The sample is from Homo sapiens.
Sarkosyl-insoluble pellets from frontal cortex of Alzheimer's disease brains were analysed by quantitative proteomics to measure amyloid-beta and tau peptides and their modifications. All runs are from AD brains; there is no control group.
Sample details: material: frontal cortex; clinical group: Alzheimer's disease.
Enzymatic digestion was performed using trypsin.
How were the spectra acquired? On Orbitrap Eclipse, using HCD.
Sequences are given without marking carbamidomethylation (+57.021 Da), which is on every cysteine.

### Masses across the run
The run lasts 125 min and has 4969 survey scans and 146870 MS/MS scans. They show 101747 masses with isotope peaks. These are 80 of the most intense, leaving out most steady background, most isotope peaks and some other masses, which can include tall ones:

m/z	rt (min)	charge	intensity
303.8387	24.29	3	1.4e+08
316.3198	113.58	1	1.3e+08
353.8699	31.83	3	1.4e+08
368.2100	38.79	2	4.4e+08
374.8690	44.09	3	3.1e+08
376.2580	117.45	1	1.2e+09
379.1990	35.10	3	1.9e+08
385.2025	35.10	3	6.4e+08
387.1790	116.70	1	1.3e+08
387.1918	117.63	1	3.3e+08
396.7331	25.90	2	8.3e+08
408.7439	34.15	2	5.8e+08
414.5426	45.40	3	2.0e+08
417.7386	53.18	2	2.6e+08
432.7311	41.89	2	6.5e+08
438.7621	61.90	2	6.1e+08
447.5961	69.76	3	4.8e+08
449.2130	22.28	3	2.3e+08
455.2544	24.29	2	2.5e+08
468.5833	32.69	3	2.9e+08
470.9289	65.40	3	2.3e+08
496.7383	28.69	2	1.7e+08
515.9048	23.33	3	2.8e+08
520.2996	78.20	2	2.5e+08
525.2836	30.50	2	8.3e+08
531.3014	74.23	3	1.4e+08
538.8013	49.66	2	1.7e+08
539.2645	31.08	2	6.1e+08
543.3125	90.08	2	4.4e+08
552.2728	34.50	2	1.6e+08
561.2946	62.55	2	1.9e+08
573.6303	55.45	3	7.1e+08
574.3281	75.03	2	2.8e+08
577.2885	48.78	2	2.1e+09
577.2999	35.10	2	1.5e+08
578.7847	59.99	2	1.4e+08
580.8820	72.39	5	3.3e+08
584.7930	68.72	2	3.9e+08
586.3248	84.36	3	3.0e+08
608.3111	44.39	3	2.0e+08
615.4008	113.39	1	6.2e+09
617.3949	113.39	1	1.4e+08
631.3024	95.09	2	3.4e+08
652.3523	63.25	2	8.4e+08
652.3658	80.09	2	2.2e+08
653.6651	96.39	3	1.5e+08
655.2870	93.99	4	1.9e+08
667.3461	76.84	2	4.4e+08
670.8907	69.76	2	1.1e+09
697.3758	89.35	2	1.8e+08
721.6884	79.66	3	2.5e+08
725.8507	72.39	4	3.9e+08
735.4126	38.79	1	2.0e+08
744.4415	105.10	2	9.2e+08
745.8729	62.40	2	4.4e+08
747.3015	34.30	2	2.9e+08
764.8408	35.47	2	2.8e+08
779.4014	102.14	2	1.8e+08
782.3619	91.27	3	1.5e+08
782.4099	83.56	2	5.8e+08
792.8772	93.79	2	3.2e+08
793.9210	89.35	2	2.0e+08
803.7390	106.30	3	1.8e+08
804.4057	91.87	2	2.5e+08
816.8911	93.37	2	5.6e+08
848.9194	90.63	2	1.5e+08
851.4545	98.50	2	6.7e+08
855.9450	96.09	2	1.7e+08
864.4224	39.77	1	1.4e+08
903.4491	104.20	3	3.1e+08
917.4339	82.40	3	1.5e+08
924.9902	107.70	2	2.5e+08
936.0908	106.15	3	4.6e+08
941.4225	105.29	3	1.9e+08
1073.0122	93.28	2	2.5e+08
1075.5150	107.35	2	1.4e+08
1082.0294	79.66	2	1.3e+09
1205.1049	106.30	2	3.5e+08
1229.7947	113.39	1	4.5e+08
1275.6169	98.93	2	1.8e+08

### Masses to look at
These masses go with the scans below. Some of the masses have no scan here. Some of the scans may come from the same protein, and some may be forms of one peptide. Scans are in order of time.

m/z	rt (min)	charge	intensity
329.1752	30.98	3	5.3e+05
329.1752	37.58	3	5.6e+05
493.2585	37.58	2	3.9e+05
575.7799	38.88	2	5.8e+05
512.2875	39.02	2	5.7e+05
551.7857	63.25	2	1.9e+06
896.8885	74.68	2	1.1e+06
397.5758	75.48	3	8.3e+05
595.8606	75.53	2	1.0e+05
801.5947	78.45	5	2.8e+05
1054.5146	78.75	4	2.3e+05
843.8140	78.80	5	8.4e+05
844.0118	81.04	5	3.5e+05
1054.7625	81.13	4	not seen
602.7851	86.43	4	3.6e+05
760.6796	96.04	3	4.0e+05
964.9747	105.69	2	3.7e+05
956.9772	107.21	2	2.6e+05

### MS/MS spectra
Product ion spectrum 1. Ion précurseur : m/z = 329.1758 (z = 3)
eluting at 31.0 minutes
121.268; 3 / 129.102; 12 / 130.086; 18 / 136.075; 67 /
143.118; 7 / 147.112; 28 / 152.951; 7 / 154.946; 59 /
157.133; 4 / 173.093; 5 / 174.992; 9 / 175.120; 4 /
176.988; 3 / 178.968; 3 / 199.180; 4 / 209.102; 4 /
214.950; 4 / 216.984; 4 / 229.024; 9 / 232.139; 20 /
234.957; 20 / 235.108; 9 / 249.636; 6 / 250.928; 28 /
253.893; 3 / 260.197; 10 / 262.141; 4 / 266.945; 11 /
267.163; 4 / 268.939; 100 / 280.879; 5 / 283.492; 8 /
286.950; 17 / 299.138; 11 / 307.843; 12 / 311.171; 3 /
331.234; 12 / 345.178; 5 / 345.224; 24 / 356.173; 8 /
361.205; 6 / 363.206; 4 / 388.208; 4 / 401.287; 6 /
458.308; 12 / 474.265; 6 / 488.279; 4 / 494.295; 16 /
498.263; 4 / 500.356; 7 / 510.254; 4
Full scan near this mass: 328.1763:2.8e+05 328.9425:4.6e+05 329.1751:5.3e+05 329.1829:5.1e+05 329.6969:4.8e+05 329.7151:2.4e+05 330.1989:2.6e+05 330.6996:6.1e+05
Leading candidate: M[Oxidation]LNIHVDK
Posterior probability: 0.90
From: WD repeat-containing protein 47 (WDR47, O94967)
Assigned peaks: {"y1-H2O": 129.102, "y1-NH3": 130.086, "y1": 147.112, "y4++": 249.636, "y2": 262.141, "p-CH4SO+++": 307.843, "b3-CH4SO": 311.171, "y3": 361.205, "y6++": 363.206, "y4": 498.263}

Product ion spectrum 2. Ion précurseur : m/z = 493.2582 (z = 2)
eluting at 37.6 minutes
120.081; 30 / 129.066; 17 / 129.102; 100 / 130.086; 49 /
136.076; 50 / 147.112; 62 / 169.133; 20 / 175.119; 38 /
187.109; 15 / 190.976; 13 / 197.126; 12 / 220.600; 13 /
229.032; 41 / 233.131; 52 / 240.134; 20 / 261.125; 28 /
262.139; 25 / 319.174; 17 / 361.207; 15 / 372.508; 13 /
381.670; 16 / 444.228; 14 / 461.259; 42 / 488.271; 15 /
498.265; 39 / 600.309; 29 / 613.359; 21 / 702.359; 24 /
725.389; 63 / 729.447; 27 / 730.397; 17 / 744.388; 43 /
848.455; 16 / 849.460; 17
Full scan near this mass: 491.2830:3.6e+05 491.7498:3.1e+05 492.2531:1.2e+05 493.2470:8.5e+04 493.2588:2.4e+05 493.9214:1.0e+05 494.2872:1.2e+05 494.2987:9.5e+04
Same neutral mass as scan 1, in a different charge state, but 7 min later. Shared peaks include scan 1's y1, y2, y3 and y4.
Leading candidate: M[Oxidation]LNIHVDK
Posterior probability: 0.99
From: WD repeat-containing protein 47 (WDR47, O94967)
Assigned peaks: {"y1-H2O": 129.102, "y1-NH3": 130.086, "y1": 147.112, "b2-CH4SO": 197.126, "a2": 233.131, "b2": 261.125, "y2": 262.139, "y3": 361.207, "p-CH4SO++": 461.259, "y4": 498.265, "y6": 725.389}

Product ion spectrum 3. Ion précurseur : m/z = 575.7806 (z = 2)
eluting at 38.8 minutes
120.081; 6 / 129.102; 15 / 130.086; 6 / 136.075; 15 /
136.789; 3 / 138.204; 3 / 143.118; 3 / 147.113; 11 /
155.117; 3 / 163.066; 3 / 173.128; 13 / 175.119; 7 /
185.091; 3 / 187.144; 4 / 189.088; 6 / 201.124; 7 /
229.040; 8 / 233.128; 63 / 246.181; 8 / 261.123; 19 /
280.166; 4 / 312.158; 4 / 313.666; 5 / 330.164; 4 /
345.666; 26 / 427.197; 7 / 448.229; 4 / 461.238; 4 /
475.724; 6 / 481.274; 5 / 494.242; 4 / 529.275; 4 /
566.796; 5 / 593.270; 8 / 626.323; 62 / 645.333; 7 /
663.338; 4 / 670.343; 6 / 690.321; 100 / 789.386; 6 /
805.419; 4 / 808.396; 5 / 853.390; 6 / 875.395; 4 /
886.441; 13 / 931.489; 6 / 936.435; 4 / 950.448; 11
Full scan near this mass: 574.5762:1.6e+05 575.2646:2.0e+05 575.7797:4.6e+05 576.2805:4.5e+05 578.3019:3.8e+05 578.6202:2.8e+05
Leading candidate: LSPYPSSPM[Oxidation]R
Posterior probability: 0.99
From: WD repeat-containing protein 47 (WDR47, O94967)
Assigned peaks: {"immonium Y": 136.075, "a2": 173.128, "y1": 175.119, "int SP": 185.091, "b2": 201.124, "int PY-CO": 233.128, "int PY": 261.123, "b3-H2O": 280.166, "y6-CH4SO++": 313.666, "y6++": 345.666, "y7++": 427.197, "b4": 461.238, "y8++": 475.724, "y5-CH4SO": 529.275, "y5": 593.270, "y6-CH4SO": 626.323, "b6": 645.333, "y6": 690.321, "y7-CH4SO": 789.386, "y7": 853.390, "y8-CH4SO": 886.441, "y8": 950.448}

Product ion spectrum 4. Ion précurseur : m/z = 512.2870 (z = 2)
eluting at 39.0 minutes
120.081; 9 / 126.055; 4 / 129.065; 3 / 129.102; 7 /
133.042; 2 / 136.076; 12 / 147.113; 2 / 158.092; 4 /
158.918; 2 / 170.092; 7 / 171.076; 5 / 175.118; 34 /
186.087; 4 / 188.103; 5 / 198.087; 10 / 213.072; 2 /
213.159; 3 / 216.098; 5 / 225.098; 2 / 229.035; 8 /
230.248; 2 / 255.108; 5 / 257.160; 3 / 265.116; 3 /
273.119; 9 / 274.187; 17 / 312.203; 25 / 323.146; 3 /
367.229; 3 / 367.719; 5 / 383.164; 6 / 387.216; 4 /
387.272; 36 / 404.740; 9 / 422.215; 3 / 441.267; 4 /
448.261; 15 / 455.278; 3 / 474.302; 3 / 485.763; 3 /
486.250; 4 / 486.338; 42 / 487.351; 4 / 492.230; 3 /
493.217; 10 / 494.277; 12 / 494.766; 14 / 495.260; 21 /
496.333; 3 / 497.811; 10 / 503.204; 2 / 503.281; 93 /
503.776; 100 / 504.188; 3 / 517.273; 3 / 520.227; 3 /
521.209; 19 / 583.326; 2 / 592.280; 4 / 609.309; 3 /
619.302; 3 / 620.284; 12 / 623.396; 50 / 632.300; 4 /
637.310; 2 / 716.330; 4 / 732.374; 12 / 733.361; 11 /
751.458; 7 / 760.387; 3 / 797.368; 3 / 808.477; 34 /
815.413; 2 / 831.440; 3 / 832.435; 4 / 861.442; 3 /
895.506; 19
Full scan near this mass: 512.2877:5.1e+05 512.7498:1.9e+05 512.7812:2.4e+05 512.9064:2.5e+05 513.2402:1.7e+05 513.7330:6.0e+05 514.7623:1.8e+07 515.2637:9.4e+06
Leading candidate: QGHVNLTVR
Posterior probability: 0.90
Could also be: QGHVNTLVR, 0.05
The peaks leave doubt about the order of one residue pair.
From: Membrane-associated guanylate kinase, WW and PDZ domain-containing protein 1 (MAGI1, Q96QZ7)
Assigned peaks (top candidate): {"a2": 158.092, "y1": 175.118, "b2": 186.087, "y2-NH3": 257.160, "y2": 274.187, "b3": 323.146, "b4": 422.215, "y8++": 448.261, "p-H2O++": 503.281, "p-NH3++": 503.776, "b7-H2O": 732.374, "b7-NH3": 733.361, "b8-H2O": 831.440, "b8-NH3": 832.435, "y8": 895.506}

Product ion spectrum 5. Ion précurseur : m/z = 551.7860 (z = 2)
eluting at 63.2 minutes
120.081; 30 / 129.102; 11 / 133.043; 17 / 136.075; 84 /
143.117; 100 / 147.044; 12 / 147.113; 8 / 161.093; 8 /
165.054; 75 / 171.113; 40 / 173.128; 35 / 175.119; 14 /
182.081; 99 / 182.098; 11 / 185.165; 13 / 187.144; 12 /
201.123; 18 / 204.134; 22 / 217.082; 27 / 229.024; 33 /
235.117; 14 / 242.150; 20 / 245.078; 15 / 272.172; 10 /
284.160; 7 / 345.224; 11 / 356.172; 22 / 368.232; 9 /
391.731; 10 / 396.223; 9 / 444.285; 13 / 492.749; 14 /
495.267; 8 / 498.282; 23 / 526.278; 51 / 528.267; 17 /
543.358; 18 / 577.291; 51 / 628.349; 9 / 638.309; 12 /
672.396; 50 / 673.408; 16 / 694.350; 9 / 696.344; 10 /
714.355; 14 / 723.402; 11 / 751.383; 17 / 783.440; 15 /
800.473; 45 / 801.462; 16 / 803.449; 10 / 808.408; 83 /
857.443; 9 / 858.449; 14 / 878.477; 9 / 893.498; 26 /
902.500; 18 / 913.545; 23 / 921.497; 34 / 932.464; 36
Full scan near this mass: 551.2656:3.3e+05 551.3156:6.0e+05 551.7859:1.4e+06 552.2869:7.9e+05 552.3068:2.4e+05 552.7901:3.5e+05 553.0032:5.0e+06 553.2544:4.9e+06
Leading candidate: AVAFHPAGGLY
Posterior probability: 0.99
From: WD repeat-containing protein 47 (WDR47, O94967)
Assigned peaks: {"immonium F": 120.081, "immonium Y": 136.075, "a2": 143.117, "b2": 171.113, "y1": 182.081, "int HP": 235.117, "b3": 242.150, "int AFH": 356.172, "int PAGGL": 396.223, "a5": 498.282, "b5": 526.278, "y6": 577.291, "y7": 714.355, "b8": 751.383, "b9": 808.408, "a10": 893.498, "b10": 921.497, "y9": 932.464}

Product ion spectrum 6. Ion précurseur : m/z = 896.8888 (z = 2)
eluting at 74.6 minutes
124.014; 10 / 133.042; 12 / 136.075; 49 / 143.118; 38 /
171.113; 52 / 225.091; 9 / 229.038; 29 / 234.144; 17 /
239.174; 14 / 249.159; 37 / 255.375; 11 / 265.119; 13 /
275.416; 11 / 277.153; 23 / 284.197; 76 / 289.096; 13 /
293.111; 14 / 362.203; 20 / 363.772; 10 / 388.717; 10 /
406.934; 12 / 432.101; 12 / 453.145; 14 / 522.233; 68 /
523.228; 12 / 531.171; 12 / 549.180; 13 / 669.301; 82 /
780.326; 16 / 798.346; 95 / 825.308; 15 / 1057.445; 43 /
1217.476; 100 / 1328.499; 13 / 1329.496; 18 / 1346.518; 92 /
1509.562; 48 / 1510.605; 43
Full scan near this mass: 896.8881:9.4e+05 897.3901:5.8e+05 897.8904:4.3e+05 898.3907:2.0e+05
Leading candidate: GLLYECCVEFCQSK
Posterior probability: 0.99
From: WD repeat-containing protein 47 (WDR47, O94967)
Assigned peaks: {"immonium C(cam)": 133.042, "immonium Y": 136.075, "a2": 143.118, "b2": 171.113, "y2": 234.144, "int LY-CO": 249.159, "int YE-CO": 265.119, "int LY": 277.153, "b3": 284.197, "int CQ": 289.096, "int YE": 293.111, "y3": 362.203, "int YEC": 453.145, "y4": 522.233, "int ECCV": 549.180, "y5": 669.301, "y6-H2O": 780.326, "y6": 798.346, "y8": 1057.445, "y9": 1217.476, "y10-H2O": 1328.499, "y10-NH3": 1329.496, "y10": 1346.518}

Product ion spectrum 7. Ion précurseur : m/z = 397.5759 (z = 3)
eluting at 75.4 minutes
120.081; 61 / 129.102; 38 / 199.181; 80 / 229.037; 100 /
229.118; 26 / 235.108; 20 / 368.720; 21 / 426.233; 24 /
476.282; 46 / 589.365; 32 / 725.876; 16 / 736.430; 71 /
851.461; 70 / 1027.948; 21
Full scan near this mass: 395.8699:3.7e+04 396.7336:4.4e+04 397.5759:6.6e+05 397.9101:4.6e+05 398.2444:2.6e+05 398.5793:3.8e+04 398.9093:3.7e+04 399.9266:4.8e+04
Leading candidate: LILDFLNSKK
Posterior probability: 0.90
From: WD repeat-containing protein 47 (WDR47, O94967)
Assigned peaks: {"immonium F": 120.081, "y1-H2O": 129.102, "a2": 199.181, "int LD": 229.118, "y6++": 368.720, "y7++": 426.233, "y4": 476.282, "y5": 589.365, "y6": 736.430, "y7": 851.461}

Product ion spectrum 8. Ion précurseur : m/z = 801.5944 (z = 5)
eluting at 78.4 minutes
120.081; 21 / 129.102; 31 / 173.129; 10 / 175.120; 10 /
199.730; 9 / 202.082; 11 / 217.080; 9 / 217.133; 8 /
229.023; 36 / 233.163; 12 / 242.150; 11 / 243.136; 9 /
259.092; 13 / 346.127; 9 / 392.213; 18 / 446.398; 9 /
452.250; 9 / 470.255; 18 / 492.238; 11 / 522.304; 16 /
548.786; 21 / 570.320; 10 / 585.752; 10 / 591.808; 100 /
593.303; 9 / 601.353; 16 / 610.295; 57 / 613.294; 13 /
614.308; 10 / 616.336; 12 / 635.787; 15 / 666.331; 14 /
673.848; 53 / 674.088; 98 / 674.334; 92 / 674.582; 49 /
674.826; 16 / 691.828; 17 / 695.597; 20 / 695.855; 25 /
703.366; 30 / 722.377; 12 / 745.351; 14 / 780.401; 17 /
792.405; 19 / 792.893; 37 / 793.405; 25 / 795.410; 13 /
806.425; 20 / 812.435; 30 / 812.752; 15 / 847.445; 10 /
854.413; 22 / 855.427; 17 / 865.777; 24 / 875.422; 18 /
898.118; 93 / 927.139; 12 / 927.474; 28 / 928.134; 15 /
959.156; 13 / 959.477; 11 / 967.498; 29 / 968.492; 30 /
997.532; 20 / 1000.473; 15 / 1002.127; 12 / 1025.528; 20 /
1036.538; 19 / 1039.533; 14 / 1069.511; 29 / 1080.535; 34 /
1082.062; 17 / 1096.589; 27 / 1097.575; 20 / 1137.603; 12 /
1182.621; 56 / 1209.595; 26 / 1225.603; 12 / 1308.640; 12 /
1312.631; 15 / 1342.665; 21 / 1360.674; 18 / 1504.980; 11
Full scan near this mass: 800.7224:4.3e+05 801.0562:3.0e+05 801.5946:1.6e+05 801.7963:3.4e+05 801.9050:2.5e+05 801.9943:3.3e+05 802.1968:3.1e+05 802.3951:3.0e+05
Leading candidate: GSTNHIPFLEESPCGSQISSEHSVIKPPLGDSPGSLSR
Posterior probability: 0.90
From: WD repeat-containing protein 47 (WDR47, O94967)
Assigned peaks: {"immonium F": 120.081, "y1": 175.120, "int EES": 346.127, "y12++": 591.808, "b6": 610.295, "b11++": 613.294, "y6": 616.336, "y7": 703.366, "y23+++": 793.405, "y24+++": 812.435, "b8": 854.413, "y25+++": 865.777, "y9": 875.422, "y26+++": 898.118, "y27+++": 927.139, "y27+++ M+1": 927.474, "b9": 967.498, "y20++": 1025.528, "y21++": 1082.062, "y22-NH3++": 1137.603, "y12": 1182.621, "y24-NH3++": 1209.595, "b11": 1225.603, "b12": 1312.631}

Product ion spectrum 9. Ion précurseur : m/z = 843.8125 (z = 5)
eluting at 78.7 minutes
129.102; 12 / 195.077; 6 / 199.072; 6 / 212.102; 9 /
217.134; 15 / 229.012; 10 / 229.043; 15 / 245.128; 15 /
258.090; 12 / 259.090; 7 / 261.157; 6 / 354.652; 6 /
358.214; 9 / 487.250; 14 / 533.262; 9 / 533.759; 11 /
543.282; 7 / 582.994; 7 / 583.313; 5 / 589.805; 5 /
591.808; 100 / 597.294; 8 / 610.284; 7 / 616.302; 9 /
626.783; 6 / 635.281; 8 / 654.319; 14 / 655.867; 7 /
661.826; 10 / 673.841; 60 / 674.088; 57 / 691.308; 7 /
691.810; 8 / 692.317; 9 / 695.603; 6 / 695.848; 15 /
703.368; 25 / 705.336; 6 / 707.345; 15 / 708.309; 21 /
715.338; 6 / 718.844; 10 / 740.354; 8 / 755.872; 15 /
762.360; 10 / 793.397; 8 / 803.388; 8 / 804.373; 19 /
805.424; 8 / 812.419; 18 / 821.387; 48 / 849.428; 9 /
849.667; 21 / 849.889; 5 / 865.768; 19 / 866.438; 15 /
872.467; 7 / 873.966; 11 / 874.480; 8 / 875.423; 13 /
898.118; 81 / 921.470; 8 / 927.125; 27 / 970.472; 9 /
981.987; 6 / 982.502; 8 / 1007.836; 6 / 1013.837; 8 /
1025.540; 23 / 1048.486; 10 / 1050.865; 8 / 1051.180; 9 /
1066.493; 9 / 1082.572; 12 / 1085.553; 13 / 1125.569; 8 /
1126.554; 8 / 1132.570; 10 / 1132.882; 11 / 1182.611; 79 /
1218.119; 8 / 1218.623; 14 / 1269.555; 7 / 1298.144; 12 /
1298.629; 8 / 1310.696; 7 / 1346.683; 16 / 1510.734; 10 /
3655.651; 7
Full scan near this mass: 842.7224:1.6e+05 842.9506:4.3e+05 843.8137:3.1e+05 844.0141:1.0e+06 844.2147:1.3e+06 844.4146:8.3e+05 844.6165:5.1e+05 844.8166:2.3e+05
Compared with scan 8, the neutral mass is about 211.09 Da heavier. The peaks in common include that scan's y9, y12, y12++, y20++, y24+++, y25+++, y26+++ and y27+++. Shifted by that mass, divided by the ion's charge: that scan's b6 to 821.387 (b8 here), b11++ to 718.844 (b13++ here).
Leading candidate: NPGSTNHIPFLEESPCGSQISSEHSVIKPPLGDSPGSLSR
Posterior probability: 0.90
From: WD repeat-containing protein 47 (WDR47, O94967)
Assigned peaks: {"b2-NH3": 195.077, "b2": 212.102, "y2-NH3": 245.128, "int PC": 258.090, "int EE": 259.090, "b7++": 354.652, "y3-NH3": 358.214, "b10++": 533.262, "b10++ M+1": 533.759, "y11++": 543.282, "y17+++": 582.994, "b11++": 589.805, "y12++": 591.808, "b12++": 654.319, "y13++": 655.867, "y7": 703.368, "b7": 708.309, "b13++": 718.844, "b14++": 762.360, "a8": 793.397, "b8-H2O": 803.388, "b8-NH3": 804.373, "y24+++": 812.419, "b8": 821.387, "y25+++": 865.768, "y17++": 873.966, "y9": 875.423, "y26+++": 898.118, "y27+++": 927.125, "y20++": 1025.540, "b10-NH3": 1048.486, "y30+++": 1050.865, "y11": 1085.553, "y12": 1182.611, "y24++": 1218.119, "y24++ M+1": 1218.623, "y25++": 1298.144, "y13": 1310.696, "y26++": 1346.683, "y29-NH3++": 1510.734}

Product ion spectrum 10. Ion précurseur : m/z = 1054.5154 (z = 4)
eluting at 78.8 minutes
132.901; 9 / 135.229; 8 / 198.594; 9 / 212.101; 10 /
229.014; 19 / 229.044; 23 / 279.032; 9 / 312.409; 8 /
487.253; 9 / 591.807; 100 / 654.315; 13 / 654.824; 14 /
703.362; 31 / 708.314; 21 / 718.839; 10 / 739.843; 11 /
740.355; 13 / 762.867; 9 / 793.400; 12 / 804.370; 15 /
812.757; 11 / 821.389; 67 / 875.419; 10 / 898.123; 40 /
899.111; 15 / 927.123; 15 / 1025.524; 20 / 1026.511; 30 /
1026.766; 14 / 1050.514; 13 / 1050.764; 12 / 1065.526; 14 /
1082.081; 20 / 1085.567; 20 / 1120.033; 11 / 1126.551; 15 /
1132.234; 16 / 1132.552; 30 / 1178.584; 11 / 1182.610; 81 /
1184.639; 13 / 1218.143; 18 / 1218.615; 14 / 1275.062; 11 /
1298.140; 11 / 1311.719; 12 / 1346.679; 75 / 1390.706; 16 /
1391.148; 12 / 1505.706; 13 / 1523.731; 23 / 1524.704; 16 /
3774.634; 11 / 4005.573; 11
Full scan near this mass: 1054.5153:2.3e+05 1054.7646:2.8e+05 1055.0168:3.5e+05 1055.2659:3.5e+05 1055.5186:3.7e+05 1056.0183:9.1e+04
Same neutral mass as scan 9, in a different charge state and at about the same time. Recurring here: scan 9's y12, y12++, y20++, y24++, y25++, y26++, y26+++ and y27+++.
Leading candidate: NPGSTNHIPFLEESPCGSQISSEHSVIKPPLGDSPGSLSR
Posterior probability: 0.90
From: WD repeat-containing protein 47 (WDR47, O94967)
Assigned peaks: {"b2": 212.101, "int PFLE": 487.253, "y12++": 591.807, "b12++": 654.315, "y7": 703.362, "b7": 708.314, "b13++": 718.839, "y23+++": 793.400, "b8-NH3": 804.370, "b8": 821.389, "y9": 875.419, "y26+++": 898.123, "y27+++": 927.123, "y20++": 1025.524, "b10": 1065.526, "y21++": 1082.081, "y11": 1085.567, "y32+++": 1132.234, "b11": 1178.584, "y12": 1182.610, "y24++": 1218.143, "y25++": 1298.140, "y26++": 1346.679, "b14-H2O": 1505.706, "b14": 1523.731}

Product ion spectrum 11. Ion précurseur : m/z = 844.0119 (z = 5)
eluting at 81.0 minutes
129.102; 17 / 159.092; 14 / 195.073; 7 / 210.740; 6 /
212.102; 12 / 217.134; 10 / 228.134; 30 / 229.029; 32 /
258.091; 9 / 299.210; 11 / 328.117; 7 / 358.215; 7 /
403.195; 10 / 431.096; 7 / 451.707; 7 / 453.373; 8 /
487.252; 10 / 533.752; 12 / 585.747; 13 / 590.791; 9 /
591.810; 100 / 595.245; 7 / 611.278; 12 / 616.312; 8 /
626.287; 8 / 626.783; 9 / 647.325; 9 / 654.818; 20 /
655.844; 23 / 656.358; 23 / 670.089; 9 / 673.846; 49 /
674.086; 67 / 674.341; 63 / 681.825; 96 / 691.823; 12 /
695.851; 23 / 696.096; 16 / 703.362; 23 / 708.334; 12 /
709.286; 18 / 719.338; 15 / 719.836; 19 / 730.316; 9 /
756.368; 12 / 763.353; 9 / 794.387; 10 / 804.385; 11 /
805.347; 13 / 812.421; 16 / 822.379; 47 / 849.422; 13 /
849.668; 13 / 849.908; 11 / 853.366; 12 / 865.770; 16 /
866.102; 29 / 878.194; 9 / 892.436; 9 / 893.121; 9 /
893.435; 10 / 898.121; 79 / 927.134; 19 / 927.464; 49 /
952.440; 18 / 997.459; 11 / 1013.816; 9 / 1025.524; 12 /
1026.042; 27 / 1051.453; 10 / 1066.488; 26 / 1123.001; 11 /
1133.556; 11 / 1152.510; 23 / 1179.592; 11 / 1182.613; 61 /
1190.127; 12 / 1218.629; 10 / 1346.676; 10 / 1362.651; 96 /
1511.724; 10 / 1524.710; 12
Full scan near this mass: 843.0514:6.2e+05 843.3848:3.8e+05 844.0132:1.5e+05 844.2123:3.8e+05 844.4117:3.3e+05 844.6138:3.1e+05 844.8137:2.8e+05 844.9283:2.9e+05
Relative to scan 10, this peptide measures about 0.99 Da heavier. Shared peaks include scan 10's b2, y7, y12, y12++, y20++, y26++, y26+++ and y27+++. Shifted by that mass, divided by the ion's charge: that scan's b8 to 822.379, b11 to 1179.592, b12++ to 654.818, b13++ to 719.338, b14 to 1524.710.
Leading candidate: NPGSTN[Deamidated]HIPFLEESPCGSQISSEHSVIKPPLGDSPGSLSR
Posterior probability: 0.65
Could also be: N[Deamidated]PGSTNHIPFLEESPCGSQISSEHSVIKPPLGDSPGSLSR, 0.15
Localization is not certain.
From: WD repeat-containing protein 47 (WDR47, O94967)
Assigned peaks (top candidate): {"b2-NH3": 195.073, "b2": 212.102, "y3-NH3": 358.215, "b9-NH3++": 451.707, "b10++": 533.752, "y12++": 591.810, "int PGSTN[Deamidated]H": 595.245, "b12++": 654.818, "y13++": 655.844, "y7": 703.362, "b7": 709.286, "b13++": 719.338, "b13++ M+1": 719.836, "b8-NH3": 805.347, "y24+++": 812.421, "b8": 822.379, "y25+++": 865.770, "y25+++ M+1": 866.102, "y26+++": 898.121, "y27+++": 927.134, "y27+++ M+1": 927.464, "y20++": 1025.524, "b10": 1066.488, "b32+++": 1133.556, "b11": 1179.592, "y12": 1182.613, "y26++": 1346.676, "b14": 1524.710}

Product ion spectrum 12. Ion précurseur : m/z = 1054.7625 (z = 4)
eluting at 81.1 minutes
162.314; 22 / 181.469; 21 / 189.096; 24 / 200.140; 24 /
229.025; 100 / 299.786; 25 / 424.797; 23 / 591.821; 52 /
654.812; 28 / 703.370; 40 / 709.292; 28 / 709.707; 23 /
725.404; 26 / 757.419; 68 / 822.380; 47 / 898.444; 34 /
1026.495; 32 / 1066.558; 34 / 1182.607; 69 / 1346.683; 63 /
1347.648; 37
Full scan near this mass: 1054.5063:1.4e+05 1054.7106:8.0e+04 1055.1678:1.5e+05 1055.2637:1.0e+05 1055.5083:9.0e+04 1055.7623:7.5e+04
Leading candidate: N[Deamidated]PGSTNHIPFLEESPCGSQISSEHSVIKPPLGDSPGSLSR
Posterior probability: 0.35
Could also be: NPGSTN[Deamidated]HIPFLEESPCGSQISSEHSVIKPPLGDSPGSLSR, 0.20
Localization is not certain.
From: WD repeat-containing protein 47 (WDR47, O94967), if the peptide is right
Assigned peaks (top candidate): {"y12++": 591.821, "b12++": 654.812, "y7": 703.370, "b7": 709.292, "b8": 822.380, "y12": 1182.607, "y26++": 1346.683}

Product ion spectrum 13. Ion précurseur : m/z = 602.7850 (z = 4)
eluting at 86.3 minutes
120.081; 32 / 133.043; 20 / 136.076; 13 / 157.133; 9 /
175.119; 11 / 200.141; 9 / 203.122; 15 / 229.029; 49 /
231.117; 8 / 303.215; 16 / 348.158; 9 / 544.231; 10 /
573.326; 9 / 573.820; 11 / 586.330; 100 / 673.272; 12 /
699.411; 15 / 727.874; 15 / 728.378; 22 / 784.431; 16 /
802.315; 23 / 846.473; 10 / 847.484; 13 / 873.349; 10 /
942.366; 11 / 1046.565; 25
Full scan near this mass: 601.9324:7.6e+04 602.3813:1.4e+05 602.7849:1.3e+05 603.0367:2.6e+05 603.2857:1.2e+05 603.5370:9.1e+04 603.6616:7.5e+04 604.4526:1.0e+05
Leading candidate: VHCFEEACVMVAEFIPADRK
Posterior probability: 0.99
From: WD repeat-containing protein 47 (WDR47, O94967)
Assigned peaks: {"immonium F": 120.081, "immonium C(cam)": 133.043, "int VM-CO": 203.122, "int VM": 231.117, "y2": 303.215, "b4": 544.231, "y10++": 573.326, "y5": 586.330, "b5": 673.272, "y6": 699.411, "b6": 802.315, "y7": 846.473, "b7": 873.349, "y9": 1046.565}

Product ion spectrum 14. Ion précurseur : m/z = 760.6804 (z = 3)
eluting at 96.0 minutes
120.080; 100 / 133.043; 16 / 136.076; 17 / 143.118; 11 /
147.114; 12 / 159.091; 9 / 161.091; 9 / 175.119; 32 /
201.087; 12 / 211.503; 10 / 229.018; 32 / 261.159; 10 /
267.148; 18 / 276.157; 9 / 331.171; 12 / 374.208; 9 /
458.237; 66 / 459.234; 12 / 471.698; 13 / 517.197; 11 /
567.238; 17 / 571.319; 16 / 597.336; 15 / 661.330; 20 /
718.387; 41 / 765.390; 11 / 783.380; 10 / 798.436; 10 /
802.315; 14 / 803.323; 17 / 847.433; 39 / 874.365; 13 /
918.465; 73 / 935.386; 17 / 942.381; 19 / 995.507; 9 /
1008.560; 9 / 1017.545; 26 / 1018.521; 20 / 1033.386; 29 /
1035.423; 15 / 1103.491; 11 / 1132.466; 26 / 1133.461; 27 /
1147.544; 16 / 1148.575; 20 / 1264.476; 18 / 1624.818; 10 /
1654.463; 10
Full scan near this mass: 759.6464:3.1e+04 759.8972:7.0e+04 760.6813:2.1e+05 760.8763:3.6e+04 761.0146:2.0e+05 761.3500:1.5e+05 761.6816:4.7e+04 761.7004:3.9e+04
Compared with scan 13, this peptide measures about 128.09 Da lighter. Recurring here: that scan's b6. Moved by the same mass: that scan's y2 to 175.119 (y1 here), y5 to 458.237 (y4 here), y6 to 571.319 (y5 here), y7 to 718.387 (y6 here), y9 to 918.465 (y8 here).
Leading candidate: VHCFEEACVMVAEFIPADR
Posterior probability: 0.99
From: WD repeat-containing protein 47 (WDR47, O94967)
Assigned peaks: {"immonium F": 120.080, "immonium C(cam)": 133.043, "y1": 175.119, "int EA": 201.087, "int FI": 261.159, "y4": 458.237, "b8++": 517.197, "y5": 571.319, "y6": 718.387, "b6": 802.315, "y7": 847.433, "y8": 918.465, "y9": 1017.545, "b8": 1033.386, "b9": 1132.466, "b9 M+1": 1133.461, "y10": 1148.575}

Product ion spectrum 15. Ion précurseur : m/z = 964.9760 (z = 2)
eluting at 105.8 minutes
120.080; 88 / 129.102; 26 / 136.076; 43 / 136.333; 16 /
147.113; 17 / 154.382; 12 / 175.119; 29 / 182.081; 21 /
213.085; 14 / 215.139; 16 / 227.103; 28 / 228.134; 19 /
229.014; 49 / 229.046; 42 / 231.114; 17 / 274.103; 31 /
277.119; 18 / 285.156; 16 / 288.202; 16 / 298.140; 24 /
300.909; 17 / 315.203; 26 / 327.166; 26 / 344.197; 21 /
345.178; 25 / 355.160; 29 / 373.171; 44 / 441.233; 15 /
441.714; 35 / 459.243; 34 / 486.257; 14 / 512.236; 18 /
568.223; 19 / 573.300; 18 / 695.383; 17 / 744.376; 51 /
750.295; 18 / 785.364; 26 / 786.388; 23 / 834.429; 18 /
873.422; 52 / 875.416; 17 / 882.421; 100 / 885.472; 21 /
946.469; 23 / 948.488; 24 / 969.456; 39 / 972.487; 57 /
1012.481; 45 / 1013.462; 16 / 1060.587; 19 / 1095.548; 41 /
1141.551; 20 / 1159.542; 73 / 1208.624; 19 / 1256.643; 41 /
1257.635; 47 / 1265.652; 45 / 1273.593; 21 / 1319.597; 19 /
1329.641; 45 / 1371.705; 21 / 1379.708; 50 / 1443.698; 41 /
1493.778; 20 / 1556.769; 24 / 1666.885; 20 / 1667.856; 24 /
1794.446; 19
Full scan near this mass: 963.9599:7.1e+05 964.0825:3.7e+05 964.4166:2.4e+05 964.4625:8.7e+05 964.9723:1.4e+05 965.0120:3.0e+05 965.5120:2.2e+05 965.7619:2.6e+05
Leading candidate: ESGVINGLFSDDM[Oxidation]LFLR
Posterior probability: 0.99
From: WD repeat-containing protein 47 (WDR47, O94967)
Assigned peaks: {"immonium F": 120.080, "y1": 175.119, "b3": 274.103, "int ING": 285.156, "y2": 288.202, "a4": 345.178, "b4-H2O": 355.160, "b4": 373.171, "b5": 486.257, "y5": 695.383, "y8": 1012.481, "y9-CH4SO": 1095.548, "y9-H2O": 1141.551, "y9": 1159.542, "y10-CH4SO": 1208.624, "y11-CH4SO": 1265.652, "y11": 1329.641, "y12": 1443.698, "y13": 1556.769}

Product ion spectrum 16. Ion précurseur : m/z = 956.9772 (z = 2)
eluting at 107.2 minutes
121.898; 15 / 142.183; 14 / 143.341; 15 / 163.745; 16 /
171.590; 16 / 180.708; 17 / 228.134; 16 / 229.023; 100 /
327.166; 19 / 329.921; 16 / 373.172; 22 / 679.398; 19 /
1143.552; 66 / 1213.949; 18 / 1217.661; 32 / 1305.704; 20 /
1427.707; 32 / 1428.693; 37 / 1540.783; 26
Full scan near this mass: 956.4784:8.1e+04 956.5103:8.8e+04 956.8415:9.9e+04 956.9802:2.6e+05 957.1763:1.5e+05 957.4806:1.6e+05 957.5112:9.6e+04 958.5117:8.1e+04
Against scan 15, this peptide measures about 16.00 Da lighter. Shared peaks include scan 15's b4. Moved by the same mass: scan 15's y5 to 679.398, y9 to 1143.552, y12 to 1427.707, y13 to 1540.783.
Leading candidate: ESGVINGLFSDDMLFLR
Posterior probability: 0.90
From: WD repeat-containing protein 47 (WDR47, O94967)
Assigned peaks: {"b4": 373.172, "y5": 679.398, "y9": 1143.552, "y12": 1427.707, "y13": 1540.783}

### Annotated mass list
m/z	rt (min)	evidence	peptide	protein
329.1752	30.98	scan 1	M[Oxidation]LNIHVDK	WDR47
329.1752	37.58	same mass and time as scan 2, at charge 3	M[Oxidation]LNIHVDK	WDR47
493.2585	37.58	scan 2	M[Oxidation]LNIHVDK	WDR47
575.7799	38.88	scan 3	LSPYPSSPM[Oxidation]R	WDR47
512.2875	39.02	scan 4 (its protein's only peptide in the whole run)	QGHVNLTVR	MAGI1 (rests on one peptide)
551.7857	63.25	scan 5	AVAFHPAGGLY	WDR47
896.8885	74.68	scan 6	GLLYECCVEFCQSK	WDR47
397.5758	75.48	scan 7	LILDFLNSKK	WDR47
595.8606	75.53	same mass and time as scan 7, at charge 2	LILDFLNSKK	WDR47
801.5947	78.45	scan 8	GSTNHIPFLEESPCGSQISSEHSVIKPPLGDSPGSLSR	WDR47
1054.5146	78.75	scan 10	NPGSTNHIPFLEESPCGSQISSEHSVIKPPLGDSPGSLSR	WDR47
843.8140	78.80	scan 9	NPGSTNHIPFLEESPCGSQISSEHSVIKPPLGDSPGSLSR	WDR47
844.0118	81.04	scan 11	NPGSTN[Deamidated]HIPFLEESPCGSQISSEHSVIKPPLGDSPGSLSR (site uncertain)	WDR47
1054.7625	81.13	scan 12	N[Deamidated]PGSTNHIPFLEESPCGSQISSEHSVIKPPLGDSPGSLSR (only a guess)	WDR47, if the peptide is right
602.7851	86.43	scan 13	VHCFEEACVMVAEFIPADRK	WDR47
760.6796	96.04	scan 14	VHCFEEACVMVAEFIPADR	WDR47
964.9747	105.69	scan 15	ESGVINGLFSDDM[Oxidation]LFLR	WDR47
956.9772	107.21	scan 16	ESGVINGLFSDDMLFLR	WDR47

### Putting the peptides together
- Scans 1, 2, 3, 5, 6, 7, 8, 9, 10, 11, 13, 14, 15 and 16: 10 peptides of WD repeat-containing protein 47 (WDR47, O94967). These scans cover residues 17-26, 37-53, 162-181, 201-214, 264-271, 291-300, 545-584 and 611-621 of its 919 residues. Scan 12 may belong here too.